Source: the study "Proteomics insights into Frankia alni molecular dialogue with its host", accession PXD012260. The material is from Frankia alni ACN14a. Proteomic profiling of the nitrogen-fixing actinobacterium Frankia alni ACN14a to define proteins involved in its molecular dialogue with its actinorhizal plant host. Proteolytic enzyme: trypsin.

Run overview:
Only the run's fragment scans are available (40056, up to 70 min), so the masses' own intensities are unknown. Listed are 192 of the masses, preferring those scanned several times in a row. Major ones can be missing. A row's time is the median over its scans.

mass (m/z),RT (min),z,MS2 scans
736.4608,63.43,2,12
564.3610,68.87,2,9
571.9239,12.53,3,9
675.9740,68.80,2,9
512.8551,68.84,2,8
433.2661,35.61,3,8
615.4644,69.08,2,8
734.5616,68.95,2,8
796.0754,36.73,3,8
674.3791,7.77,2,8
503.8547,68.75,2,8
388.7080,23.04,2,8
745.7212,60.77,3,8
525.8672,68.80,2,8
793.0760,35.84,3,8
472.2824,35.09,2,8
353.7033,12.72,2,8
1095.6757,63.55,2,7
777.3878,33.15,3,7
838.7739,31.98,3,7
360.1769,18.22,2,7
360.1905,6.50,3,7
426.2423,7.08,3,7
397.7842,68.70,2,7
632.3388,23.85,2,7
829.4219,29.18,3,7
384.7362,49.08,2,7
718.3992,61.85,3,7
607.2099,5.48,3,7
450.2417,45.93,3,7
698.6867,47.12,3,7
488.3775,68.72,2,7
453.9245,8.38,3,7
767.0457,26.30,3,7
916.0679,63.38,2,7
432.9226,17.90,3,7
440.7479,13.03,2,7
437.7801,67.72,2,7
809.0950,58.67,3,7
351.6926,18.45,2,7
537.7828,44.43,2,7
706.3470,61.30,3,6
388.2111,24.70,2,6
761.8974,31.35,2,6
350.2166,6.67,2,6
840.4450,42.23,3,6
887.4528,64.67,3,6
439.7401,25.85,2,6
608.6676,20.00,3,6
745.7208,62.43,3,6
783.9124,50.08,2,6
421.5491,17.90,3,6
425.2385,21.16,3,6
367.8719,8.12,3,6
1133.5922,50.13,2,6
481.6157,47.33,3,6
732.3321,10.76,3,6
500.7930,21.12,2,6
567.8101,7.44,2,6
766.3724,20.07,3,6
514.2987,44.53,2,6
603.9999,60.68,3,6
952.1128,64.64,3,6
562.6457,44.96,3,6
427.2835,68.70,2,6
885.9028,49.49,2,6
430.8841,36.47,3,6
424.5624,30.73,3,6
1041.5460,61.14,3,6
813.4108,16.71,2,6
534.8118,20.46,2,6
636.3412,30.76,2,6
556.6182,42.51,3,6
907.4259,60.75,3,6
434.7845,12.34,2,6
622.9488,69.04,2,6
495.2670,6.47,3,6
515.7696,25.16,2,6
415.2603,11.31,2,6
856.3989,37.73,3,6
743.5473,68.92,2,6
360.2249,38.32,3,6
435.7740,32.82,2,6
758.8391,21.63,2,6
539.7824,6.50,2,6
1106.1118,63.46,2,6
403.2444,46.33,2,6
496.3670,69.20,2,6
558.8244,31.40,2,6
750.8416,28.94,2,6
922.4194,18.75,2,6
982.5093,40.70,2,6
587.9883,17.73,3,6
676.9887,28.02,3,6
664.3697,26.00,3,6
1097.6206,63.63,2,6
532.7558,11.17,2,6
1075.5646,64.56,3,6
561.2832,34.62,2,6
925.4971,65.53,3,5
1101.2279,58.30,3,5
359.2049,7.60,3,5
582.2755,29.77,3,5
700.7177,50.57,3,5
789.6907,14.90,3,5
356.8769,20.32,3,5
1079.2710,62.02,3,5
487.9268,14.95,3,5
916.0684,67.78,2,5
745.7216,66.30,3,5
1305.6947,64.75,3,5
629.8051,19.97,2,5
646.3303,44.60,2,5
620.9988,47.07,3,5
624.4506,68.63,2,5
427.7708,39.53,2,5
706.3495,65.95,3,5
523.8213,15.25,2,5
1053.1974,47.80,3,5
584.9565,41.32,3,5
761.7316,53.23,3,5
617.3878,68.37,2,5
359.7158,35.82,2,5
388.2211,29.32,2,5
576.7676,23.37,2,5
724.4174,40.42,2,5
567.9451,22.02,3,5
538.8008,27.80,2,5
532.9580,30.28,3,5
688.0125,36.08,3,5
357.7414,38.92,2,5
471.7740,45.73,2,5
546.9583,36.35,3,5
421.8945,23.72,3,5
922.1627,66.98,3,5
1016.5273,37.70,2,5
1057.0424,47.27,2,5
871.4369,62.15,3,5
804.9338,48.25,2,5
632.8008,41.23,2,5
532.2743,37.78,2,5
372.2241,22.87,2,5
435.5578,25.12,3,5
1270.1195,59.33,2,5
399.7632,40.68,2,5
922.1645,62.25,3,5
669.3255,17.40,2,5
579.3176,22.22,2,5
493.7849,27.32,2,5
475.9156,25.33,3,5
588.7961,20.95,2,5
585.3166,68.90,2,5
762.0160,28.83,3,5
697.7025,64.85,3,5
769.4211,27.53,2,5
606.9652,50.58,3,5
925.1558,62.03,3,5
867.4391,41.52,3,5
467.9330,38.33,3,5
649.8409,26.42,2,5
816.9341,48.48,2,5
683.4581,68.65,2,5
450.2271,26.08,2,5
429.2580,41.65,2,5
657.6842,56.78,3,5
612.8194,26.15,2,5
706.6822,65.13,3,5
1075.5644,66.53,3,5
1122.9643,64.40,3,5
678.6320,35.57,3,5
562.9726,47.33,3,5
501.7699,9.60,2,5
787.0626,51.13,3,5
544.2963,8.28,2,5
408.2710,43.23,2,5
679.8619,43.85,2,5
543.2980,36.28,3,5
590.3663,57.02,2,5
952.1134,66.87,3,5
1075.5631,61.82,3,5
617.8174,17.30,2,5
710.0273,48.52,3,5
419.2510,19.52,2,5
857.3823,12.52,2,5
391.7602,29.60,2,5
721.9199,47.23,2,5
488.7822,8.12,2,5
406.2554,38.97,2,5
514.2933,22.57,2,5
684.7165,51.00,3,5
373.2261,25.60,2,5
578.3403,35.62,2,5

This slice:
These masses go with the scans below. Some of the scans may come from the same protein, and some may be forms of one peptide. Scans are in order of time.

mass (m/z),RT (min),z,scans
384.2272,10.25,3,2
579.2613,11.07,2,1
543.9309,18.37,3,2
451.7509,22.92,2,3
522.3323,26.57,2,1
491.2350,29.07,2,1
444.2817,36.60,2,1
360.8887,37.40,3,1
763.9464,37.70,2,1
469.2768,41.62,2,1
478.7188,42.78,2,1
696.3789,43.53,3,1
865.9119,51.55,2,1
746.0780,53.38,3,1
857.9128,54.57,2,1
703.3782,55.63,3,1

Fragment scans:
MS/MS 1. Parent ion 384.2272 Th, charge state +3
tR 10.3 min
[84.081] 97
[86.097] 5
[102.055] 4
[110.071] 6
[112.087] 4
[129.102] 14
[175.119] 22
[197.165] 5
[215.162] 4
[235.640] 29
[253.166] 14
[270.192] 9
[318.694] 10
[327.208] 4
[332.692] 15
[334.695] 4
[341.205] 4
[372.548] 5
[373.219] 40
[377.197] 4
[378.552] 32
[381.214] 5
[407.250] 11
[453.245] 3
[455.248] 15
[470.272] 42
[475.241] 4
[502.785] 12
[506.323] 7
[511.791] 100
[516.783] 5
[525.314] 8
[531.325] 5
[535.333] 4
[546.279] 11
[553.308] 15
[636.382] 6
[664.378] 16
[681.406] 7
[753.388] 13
Peak labels:
ion	m/z
y_1	175.119
y_3	373.219
y_4	470.272
y_4²⁺	235.640
y_7	753.388
y_7²⁺	377.197
y_8²⁺	455.248
y_9²⁺	511.791
b_6	681.406
b_6²⁺	341.205
y_4-NH3	453.245
y_9-H2O²⁺	502.785
b_5-NH3	535.333
b_6-NH3	664.378
b_6-NH3²⁺	332.692
b_7-NH3²⁺	381.214
precursor-NH3³⁺	378.552
int(LR)	270.192
immonium K-NH3	84.081
immonium L/I	86.097
immonium E	102.055
immonium R-NH3	112.087
Best hit: KLRPGEPPTR, probability 0.99

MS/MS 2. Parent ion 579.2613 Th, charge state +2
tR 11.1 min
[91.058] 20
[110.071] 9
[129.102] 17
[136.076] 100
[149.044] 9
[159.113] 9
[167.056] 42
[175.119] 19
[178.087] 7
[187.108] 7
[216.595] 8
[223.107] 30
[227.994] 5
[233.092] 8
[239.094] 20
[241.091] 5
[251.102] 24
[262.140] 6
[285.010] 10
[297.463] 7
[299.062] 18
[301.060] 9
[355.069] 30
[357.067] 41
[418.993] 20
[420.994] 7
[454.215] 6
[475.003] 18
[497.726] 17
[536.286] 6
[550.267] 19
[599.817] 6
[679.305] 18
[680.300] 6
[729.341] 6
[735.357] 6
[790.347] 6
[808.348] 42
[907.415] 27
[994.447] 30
Peak labels:
ion	m/z
y_2	262.140
y_4	550.267
y_5	679.305
y_6	808.348
y_7	907.415
y_7²⁺	454.215
y_8	994.447
y_8²⁺	497.726
b_2	251.102
y_1-H2O	129.102
b_2-H2O	233.092
a_2	223.107
int(SV-CO)	159.113
int(SV)	187.108
immonium Y	136.076
Best hit: YSVEEC[Carbamidomethyl]KDK, probability 0.99

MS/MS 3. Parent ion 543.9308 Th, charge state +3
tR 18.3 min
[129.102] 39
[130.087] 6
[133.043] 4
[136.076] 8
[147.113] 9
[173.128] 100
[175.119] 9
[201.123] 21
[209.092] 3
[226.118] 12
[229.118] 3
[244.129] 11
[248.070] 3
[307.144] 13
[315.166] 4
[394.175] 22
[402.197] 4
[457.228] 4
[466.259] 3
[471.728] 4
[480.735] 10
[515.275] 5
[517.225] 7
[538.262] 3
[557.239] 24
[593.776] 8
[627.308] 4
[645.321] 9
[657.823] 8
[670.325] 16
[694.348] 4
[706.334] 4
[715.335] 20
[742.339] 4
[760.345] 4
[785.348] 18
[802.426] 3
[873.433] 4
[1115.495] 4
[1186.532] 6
Peak labels:
ion	m/z
y_1	147.113
y_2	307.144
y_3	394.175
y_4	557.239
y_5	670.325
y_6	785.348
y_7²⁺	457.228
y_9	1115.495
y_10	1186.532
y_10²⁺	593.776
y_11²⁺	657.823
y_12²⁺	715.335
b_2	201.123
b_5	515.275
b_9²⁺	480.735
b_13²⁺	742.339
y_1-H2O	129.102
y_1-NH3	130.087
y_12-H2O²⁺	706.334
b_9-H2O²⁺	471.728
a_2	173.128
precursor-NH3³⁺	538.262
int(LD)	229.118
int(DK)	244.129
int(SC[Carbamidomethyl])	248.070
int(DKA)	315.166
int(DKAS)	402.197
immonium C(cam)	133.043
immonium Y	136.076
Best hit: SLDKASDKDLYSC[Carbamidomethyl]K, probability 0.99

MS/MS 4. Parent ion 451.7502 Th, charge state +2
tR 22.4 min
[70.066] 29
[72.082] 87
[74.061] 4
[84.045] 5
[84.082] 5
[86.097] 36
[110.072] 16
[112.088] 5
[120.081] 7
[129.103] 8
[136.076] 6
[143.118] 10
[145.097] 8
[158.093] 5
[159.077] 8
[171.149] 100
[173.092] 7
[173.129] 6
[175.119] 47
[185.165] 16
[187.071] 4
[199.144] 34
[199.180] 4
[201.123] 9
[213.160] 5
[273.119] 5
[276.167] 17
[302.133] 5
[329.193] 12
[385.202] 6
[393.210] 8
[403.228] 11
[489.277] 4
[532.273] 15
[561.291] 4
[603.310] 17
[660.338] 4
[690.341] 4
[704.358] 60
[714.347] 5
Peak labels:
ion	m/z
y_1	175.119
y_3	403.228
y_4	532.273
y_5	603.310
y_6	704.358
b_2	199.144
y_1-NH3	158.093
y_2-NH3	273.119
y_7-H2O²⁺	393.210
a_2	171.149
int(TA-CO)	145.097
int(TA)	173.092
int(VT-CO)	173.129
int(VT)	201.123
int(TAE)	302.133
immonium V	72.082
immonium T	74.061
immonium E-H2O	84.045
immonium L/I	86.097
immonium R-NH3	112.088
Best hit: VVTAEIDR, probability 0.99

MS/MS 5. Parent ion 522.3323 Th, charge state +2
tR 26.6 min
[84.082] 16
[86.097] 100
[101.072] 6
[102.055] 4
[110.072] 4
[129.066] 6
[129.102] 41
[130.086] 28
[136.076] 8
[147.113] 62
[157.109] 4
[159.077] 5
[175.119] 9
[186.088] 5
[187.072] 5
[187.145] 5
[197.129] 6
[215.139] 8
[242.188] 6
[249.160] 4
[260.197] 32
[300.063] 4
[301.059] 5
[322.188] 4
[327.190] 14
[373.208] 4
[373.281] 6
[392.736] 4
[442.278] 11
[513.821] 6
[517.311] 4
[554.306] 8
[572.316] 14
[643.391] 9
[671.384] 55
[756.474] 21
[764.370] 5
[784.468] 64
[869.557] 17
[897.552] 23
Peak labels:
ion	m/z
y_1	147.113
y_2	260.197
y_3	373.281
b_5	572.316
b_6	671.384
b_7	784.468
b_7²⁺	392.736
b_8	897.552
y_1-H2O	129.102
y_1-NH3	130.086
y_2-H2O	242.188
b_5-H2O	554.306
b_6-H2O²⁺	327.190
a_6	643.391
a_7	756.474
a_8	869.557
precursor-NH3²⁺	513.821
immonium K-NH3	84.082
immonium L/I	86.097
immonium Q	101.072
Best hit: RQSVTVLLK, probability 0.99

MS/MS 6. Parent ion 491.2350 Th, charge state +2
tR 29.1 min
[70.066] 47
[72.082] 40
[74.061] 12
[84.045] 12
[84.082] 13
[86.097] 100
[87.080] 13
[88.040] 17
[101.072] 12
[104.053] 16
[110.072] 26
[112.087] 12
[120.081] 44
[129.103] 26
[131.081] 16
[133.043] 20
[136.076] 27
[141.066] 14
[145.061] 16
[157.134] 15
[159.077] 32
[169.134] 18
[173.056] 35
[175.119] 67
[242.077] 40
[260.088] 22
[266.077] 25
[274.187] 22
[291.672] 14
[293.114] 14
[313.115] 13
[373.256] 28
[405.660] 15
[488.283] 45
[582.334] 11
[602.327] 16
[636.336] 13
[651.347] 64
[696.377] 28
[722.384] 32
Peak labels:
ion	m/z
y_1	175.119
y_2	274.187
y_3	373.256
y_4	488.283
y_5	651.347
y_6	722.384
b_2	173.056
b_3	260.088
b_3-H2O	242.077
b_4-H2O	313.115
a_1	88.040
a_2	145.061
int(SA-CO)	131.081
int(SA-H2O)	141.066
int(SA)	159.077
immonium V	72.082
immonium R-NH3	112.087
immonium Y	136.076
Best hit: DGSAYDVVR, probability 0.99

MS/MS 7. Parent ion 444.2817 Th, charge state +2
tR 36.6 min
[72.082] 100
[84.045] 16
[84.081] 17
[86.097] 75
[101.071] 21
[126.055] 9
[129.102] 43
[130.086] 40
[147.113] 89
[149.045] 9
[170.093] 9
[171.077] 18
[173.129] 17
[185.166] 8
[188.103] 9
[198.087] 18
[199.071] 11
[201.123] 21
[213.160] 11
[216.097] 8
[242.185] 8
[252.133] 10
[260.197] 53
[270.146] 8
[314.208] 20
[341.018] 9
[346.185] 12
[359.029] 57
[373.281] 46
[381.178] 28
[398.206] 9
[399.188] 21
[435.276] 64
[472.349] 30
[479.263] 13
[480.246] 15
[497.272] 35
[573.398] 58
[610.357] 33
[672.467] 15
Relative to scan 5, the neutral mass is about 156.10 Da lighter. The peaks in common include that scan's y_1, y_2 and y_3.
Peak labels:
ion	m/z
y_1	147.113
y_2	260.197
y_3	373.281
y_4	472.349
y_5	573.398
y_6	672.467
b_2	216.097
y_1-H2O	129.102
y_1-NH3	130.086
y_2-H2O	242.185
b_2-H2O	198.087
b_2-NH3	199.071
b_4-H2O	398.206
b_4-NH3	399.188
b_5-H2O	497.272
b_6-H2O	610.357
a_1	101.071
a_2	188.103
precursor-H2O²⁺	435.276
int(VT-CO)	173.129
int(VL-CO)	185.166
int(VT)	201.123
int(VL)	213.160
int(TVL)	314.208
immonium V	72.082
immonium Q-NH3	84.045
immonium K-NH3	84.081
immonium L/I	86.097
Best hit: QSVTVLLK, probability 0.99

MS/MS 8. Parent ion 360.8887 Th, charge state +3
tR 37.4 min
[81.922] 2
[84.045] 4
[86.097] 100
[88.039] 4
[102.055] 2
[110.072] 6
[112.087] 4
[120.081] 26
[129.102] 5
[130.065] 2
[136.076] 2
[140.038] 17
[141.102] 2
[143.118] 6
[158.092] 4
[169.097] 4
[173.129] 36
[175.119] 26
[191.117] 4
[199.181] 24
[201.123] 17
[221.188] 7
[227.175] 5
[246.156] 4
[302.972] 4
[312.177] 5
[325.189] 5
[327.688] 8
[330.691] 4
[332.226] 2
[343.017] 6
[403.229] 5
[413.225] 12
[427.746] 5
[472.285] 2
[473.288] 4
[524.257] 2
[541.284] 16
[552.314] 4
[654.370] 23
Peak labels:
ion	m/z
y_1	175.119
y_2	312.177
y_3	413.225
y_4	541.284
y_5	654.370
y_5²⁺	327.688
y_7²⁺	427.746
b_2	227.175
y_1-NH3	158.092
y_4-NH3	524.257
a_2	199.181
int(LS-CO)	173.129
int(LS)	201.123
immonium Q-NH3	84.045
immonium L/I	86.097
immonium H	110.072
immonium R-NH3	112.087
Best hit: LLSLLQTHR, probability 0.99

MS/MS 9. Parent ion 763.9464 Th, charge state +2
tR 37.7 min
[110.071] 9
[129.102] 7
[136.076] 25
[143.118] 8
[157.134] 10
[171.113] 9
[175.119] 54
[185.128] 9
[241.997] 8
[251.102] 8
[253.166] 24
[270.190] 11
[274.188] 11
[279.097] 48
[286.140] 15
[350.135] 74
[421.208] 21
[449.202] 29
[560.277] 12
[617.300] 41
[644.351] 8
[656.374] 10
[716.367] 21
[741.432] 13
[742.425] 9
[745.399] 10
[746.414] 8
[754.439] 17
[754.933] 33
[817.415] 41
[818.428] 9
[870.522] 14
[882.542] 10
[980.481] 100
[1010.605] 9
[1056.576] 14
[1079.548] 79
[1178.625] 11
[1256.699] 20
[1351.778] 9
Peak labels:
ion	m/z
y_1	175.119
y_2	274.188
y_5	644.351
y_7	870.522
y_9	1056.576
y_11	1256.699
b_2	270.190
b_6	656.374
b_8	882.542
b_9	1010.605
b_12	1351.778
b_2-NH3	253.166
precursor-H2O²⁺	754.439
precursor-NH3²⁺	754.933
int(VGE)	286.140
Best hit: LRTVGELIQNQVR picked at isotope +1, probability 0.99

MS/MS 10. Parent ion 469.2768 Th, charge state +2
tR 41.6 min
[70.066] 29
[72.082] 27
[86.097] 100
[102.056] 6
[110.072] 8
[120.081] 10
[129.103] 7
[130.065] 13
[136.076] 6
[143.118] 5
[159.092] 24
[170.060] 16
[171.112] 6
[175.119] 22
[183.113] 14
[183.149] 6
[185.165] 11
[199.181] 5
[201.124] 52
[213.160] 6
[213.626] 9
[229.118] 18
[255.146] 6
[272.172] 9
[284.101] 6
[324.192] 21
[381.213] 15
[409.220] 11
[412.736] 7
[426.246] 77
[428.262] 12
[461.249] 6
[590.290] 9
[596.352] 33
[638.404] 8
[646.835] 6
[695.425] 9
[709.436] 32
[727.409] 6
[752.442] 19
Peak labels:
ion	m/z
y_1	175.119
y_2	272.172
y_4	426.246
y_4²⁺	213.626
y_6	596.352
y_7	709.436
b_2	229.118
y_2-NH3	255.146
y_4-NH3	409.220
b_3-H2O	324.192
b_4-H2O	381.213
a_1	102.056
a_2	201.124
int(LG-CO)	143.118
int(LG)	171.112
int(VL-CO)	185.165
int(VL)	213.160
immonium P	70.066
immonium V	72.082
immonium L/I	86.097
Best hit: EVLGLPGPR, probability 0.99

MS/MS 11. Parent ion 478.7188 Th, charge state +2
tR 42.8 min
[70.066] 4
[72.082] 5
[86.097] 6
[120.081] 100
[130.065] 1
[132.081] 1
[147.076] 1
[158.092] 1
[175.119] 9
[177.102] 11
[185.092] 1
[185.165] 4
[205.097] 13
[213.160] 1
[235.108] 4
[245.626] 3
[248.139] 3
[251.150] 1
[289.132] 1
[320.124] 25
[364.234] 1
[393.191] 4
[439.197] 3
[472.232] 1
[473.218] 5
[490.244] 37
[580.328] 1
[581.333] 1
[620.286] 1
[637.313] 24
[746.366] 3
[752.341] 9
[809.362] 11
Peak labels:
ion	m/z
y_1	175.119
y_3	393.191
y_4	490.244
y_4²⁺	245.626
y_5	637.313
y_6	752.341
y_7	809.362
b_2	205.097
b_3	320.124
y_1-NH3	158.092
y_2-NH3	289.132
y_4-H2O	472.232
y_4-NH3	473.218
y_5-NH3	620.286
a_2	177.102
int(PS)	185.092
immonium P	70.066
immonium F	120.081
Best hit: FGDFPSMR, probability 0.99

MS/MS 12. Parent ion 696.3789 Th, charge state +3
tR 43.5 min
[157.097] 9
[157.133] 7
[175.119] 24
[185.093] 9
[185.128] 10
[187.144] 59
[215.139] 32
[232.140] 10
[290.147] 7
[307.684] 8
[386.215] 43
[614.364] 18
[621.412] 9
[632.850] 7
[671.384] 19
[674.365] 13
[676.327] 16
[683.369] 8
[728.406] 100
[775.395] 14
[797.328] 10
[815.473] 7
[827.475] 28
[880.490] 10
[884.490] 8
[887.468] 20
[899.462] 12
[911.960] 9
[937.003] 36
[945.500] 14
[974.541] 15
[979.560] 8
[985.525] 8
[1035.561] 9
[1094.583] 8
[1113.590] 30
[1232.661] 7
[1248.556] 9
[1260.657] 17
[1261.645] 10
Peak labels:
ion	m/z
y_1	175.119
y_6	614.364
y_6²⁺	307.684
y_7	671.384
y_8	728.406
y_9	827.475
y_10	974.541
y_17²⁺	887.468
y_18²⁺	937.003
b_2	215.139
b_8	884.490
b_9	985.525
b_10	1113.590
b_11	1260.657
a_2	187.144
a_11	1232.661
int(VG)	157.097
Best hit: TLVADRVETQFVGGPATVAR, probability 0.99

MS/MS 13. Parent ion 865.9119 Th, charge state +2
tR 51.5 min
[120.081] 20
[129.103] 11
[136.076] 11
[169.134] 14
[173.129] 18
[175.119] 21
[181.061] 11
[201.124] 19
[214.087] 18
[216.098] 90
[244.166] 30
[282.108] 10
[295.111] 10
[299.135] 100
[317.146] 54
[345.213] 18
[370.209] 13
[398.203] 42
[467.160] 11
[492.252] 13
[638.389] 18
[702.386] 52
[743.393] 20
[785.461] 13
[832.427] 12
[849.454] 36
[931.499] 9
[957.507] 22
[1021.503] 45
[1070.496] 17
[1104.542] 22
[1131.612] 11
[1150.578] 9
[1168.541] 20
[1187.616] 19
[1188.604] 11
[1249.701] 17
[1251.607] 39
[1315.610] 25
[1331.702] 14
Peak labels:
ion	m/z
y_2	244.166
y_3	345.213
y_4	492.252
y_6	702.386
y_7	849.454
y_9	1021.503
y_10	1168.541
y_11	1315.610
b_2	216.098
b_3	317.146
y_1-H2O	129.103
y_6-CH4SO	638.389
y_7-CH4SO	785.461
y_7-NH3	832.427
y_9-CH4SO	957.507
y_10-CH4SO	1104.542
y_11-CH4SO	1251.607
b_3-H2O	299.135
b_4-H2O	398.203
int(TV-CO)	173.129
int(TV)	201.124
int(FM[Oxidation])	295.111
int(FM[Oxidation]GD)	467.160
immonium F	120.081
Best hit: SQTVFM[Oxidation]GDFPLM[Oxidation]TPK, probability 0.99

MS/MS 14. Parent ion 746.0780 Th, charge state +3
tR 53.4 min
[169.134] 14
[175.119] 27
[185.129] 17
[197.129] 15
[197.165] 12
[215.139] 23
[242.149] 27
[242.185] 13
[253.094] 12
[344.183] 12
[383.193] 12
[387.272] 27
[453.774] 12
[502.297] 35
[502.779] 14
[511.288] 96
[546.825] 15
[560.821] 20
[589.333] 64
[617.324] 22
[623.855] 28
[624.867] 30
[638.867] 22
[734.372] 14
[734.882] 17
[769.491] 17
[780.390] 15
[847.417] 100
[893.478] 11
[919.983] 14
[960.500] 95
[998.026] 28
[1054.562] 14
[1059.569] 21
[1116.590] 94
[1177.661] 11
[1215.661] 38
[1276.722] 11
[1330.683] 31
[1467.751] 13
Peak labels:
ion	m/z
y_1	175.119
y_3	387.272
y_4	502.297
y_5	617.324
y_7	847.417
y_8	960.500
y_9	1059.569
y_10	1116.590
y_11	1215.661
y_12	1330.683
y_13	1467.751
y_13²⁺	734.372
y_18²⁺	998.026
y_19²⁺	1054.562
b_2	242.185
b_7	769.491
b_8²⁺	453.774
b_9²⁺	511.288
b_10²⁺	560.821
b_11	1177.661
b_11²⁺	589.333
b_12	1276.722
b_12²⁺	638.867
b_9-NH3²⁺	502.779
int(IA)	185.129
int(LT-H2O)	197.129
int(LT)	215.139
int(HD)	253.094
int(TLE)	344.183
Best hit: KLTLEIAHDVGVLTEDDIVR, probability 0.99

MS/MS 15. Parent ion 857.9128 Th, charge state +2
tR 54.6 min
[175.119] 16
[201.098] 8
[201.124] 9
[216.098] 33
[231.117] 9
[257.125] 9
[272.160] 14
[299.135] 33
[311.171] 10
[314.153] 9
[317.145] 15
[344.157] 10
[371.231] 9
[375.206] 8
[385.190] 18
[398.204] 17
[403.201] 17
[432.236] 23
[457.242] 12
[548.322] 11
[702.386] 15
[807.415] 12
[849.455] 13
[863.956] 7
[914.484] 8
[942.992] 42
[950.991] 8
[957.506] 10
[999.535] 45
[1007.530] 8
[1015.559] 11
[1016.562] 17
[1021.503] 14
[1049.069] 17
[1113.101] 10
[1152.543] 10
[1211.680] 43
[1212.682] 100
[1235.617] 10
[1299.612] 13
Against scan 13, this peptide measures about 16.00 Da lighter. Recurring here: that scan's b_2, b_3, y_6, y_7 and y_9. Moved by the same mass: scan 13's y_10 to 1152.543, y_11 to 1299.612.
Peak labels:
ion	m/z
y_6	702.386
y_7	849.455
y_9	1021.503
y_10	1152.543
y_11	1299.612
b_2	216.098
b_3	317.145
y_9-CH4SO	957.506
y_11-CH4SO	1235.617
b_3-H2O	299.135
b_4-H2O	398.204
Best hit: SQTVFMGDFPLM[Oxidation]TPK, probability 0.99
Further peaks fit a co-eluting peptide: VMTAVPVPAVAEPYIR/2 at m/z 856.97, with y_1 175.119, b_2 231.117, b_4 403.201, y_4 548.322, y_9 1015.559, y_11 1211.680

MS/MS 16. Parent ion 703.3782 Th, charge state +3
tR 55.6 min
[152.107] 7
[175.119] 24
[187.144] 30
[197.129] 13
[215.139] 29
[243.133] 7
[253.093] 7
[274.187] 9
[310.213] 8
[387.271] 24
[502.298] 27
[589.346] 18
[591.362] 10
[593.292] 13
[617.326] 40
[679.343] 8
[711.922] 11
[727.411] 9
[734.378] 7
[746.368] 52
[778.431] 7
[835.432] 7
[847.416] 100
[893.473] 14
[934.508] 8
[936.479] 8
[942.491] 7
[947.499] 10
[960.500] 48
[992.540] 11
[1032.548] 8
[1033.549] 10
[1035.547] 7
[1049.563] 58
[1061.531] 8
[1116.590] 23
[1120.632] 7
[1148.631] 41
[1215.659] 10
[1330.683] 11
Compared with scan 14, the neutral mass is about 128.10 Da lighter. Recurring here: that scan's y_4, y_5, y_7, y_8, y_10, y_11, y_12 and y_13²⁺. Shifted by that mass: that scan's b_11 to 1049.563 (b_10 here), b_12 to 1148.631 (b_11 here).
Peak labels:
ion	m/z
y_1	175.119
y_2	274.187
y_3	387.271
y_4	502.298
y_5	617.326
y_6	746.368
y_7	847.416
y_8	960.500
y_10	1116.590
y_11	1215.659
y_12	1330.683
y_13²⁺	734.378
y_17²⁺	947.499
b_2	215.139
b_8	893.473
b_9	992.540
b_10	1049.563
b_11	1148.631
y_8-H2O	942.491
b_2-H2O	197.129
b_3-H2O	310.213
a_2	187.144
a_11	1120.632
int(LE)	243.133
int(HD)	253.093
Best hit: LTLEIAHDVGVLTEDDIVR, probability 0.99

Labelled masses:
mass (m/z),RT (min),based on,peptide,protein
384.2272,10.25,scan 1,KLRPGEPPTR,rpoB
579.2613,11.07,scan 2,YSVEEC[Carbamidomethyl]KDK,rpoB
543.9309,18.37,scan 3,SLDKASDKDLYSC[Carbamidomethyl]K,rpoB
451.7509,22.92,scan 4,VVTAEIDR,Glycosyl transferase (Q0RPL1)
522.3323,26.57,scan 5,RQSVTVLLK,rpoB
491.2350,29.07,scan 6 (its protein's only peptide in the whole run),DGSAYDVVR,DUF4232 domain-containing protein (Q0RKR4) (rests on one peptide)
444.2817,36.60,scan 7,QSVTVLLK,rpoB
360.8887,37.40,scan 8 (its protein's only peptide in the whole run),LLSLLQTHR,DeoR-family transcriptional regulator (Q0RIX2) (rests on one peptide)
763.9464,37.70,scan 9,LRTVGELIQNQVR picked at isotope +1,rpoB
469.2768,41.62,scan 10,EVLGLPGPR,Glycosyl transferase (Q0RPL1)
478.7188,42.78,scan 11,FGDFPSMR,rpoB
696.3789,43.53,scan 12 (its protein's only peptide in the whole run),TLVADRVETQFVGGPATVAR,Luciferase-like domain-containing protein (Q0RG18) (rests on one peptide)
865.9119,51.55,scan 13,SQTVFM[Oxidation]GDFPLM[Oxidation]TPK,rpoB
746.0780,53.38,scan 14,KLTLEIAHDVGVLTEDDIVR,rpoB
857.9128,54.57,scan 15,SQTVFMGDFPLM[Oxidation]TPK,rpoB
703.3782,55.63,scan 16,LTLEIAHDVGVLTEDDIVR,rpoB

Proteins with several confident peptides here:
- Scans 1, 2, 3, 5, 7, 9, 11, 13, 14, 15 and 16: 10 peptides of DNA-directed RNA polymerase subunit beta (rpoB, Q0RRT0). These scans cover residues 93-101, 125-139, 166-179, 207-215, 228-235, 256-265, 295-314 and 344-356 of its 1141 residues.
- Scans 4 and 10: 2 peptides of Glycosyl transferase (FRAAL1870, Q0RPL1). These scans cover residues 192-200 and 462-469 of its 609 residues.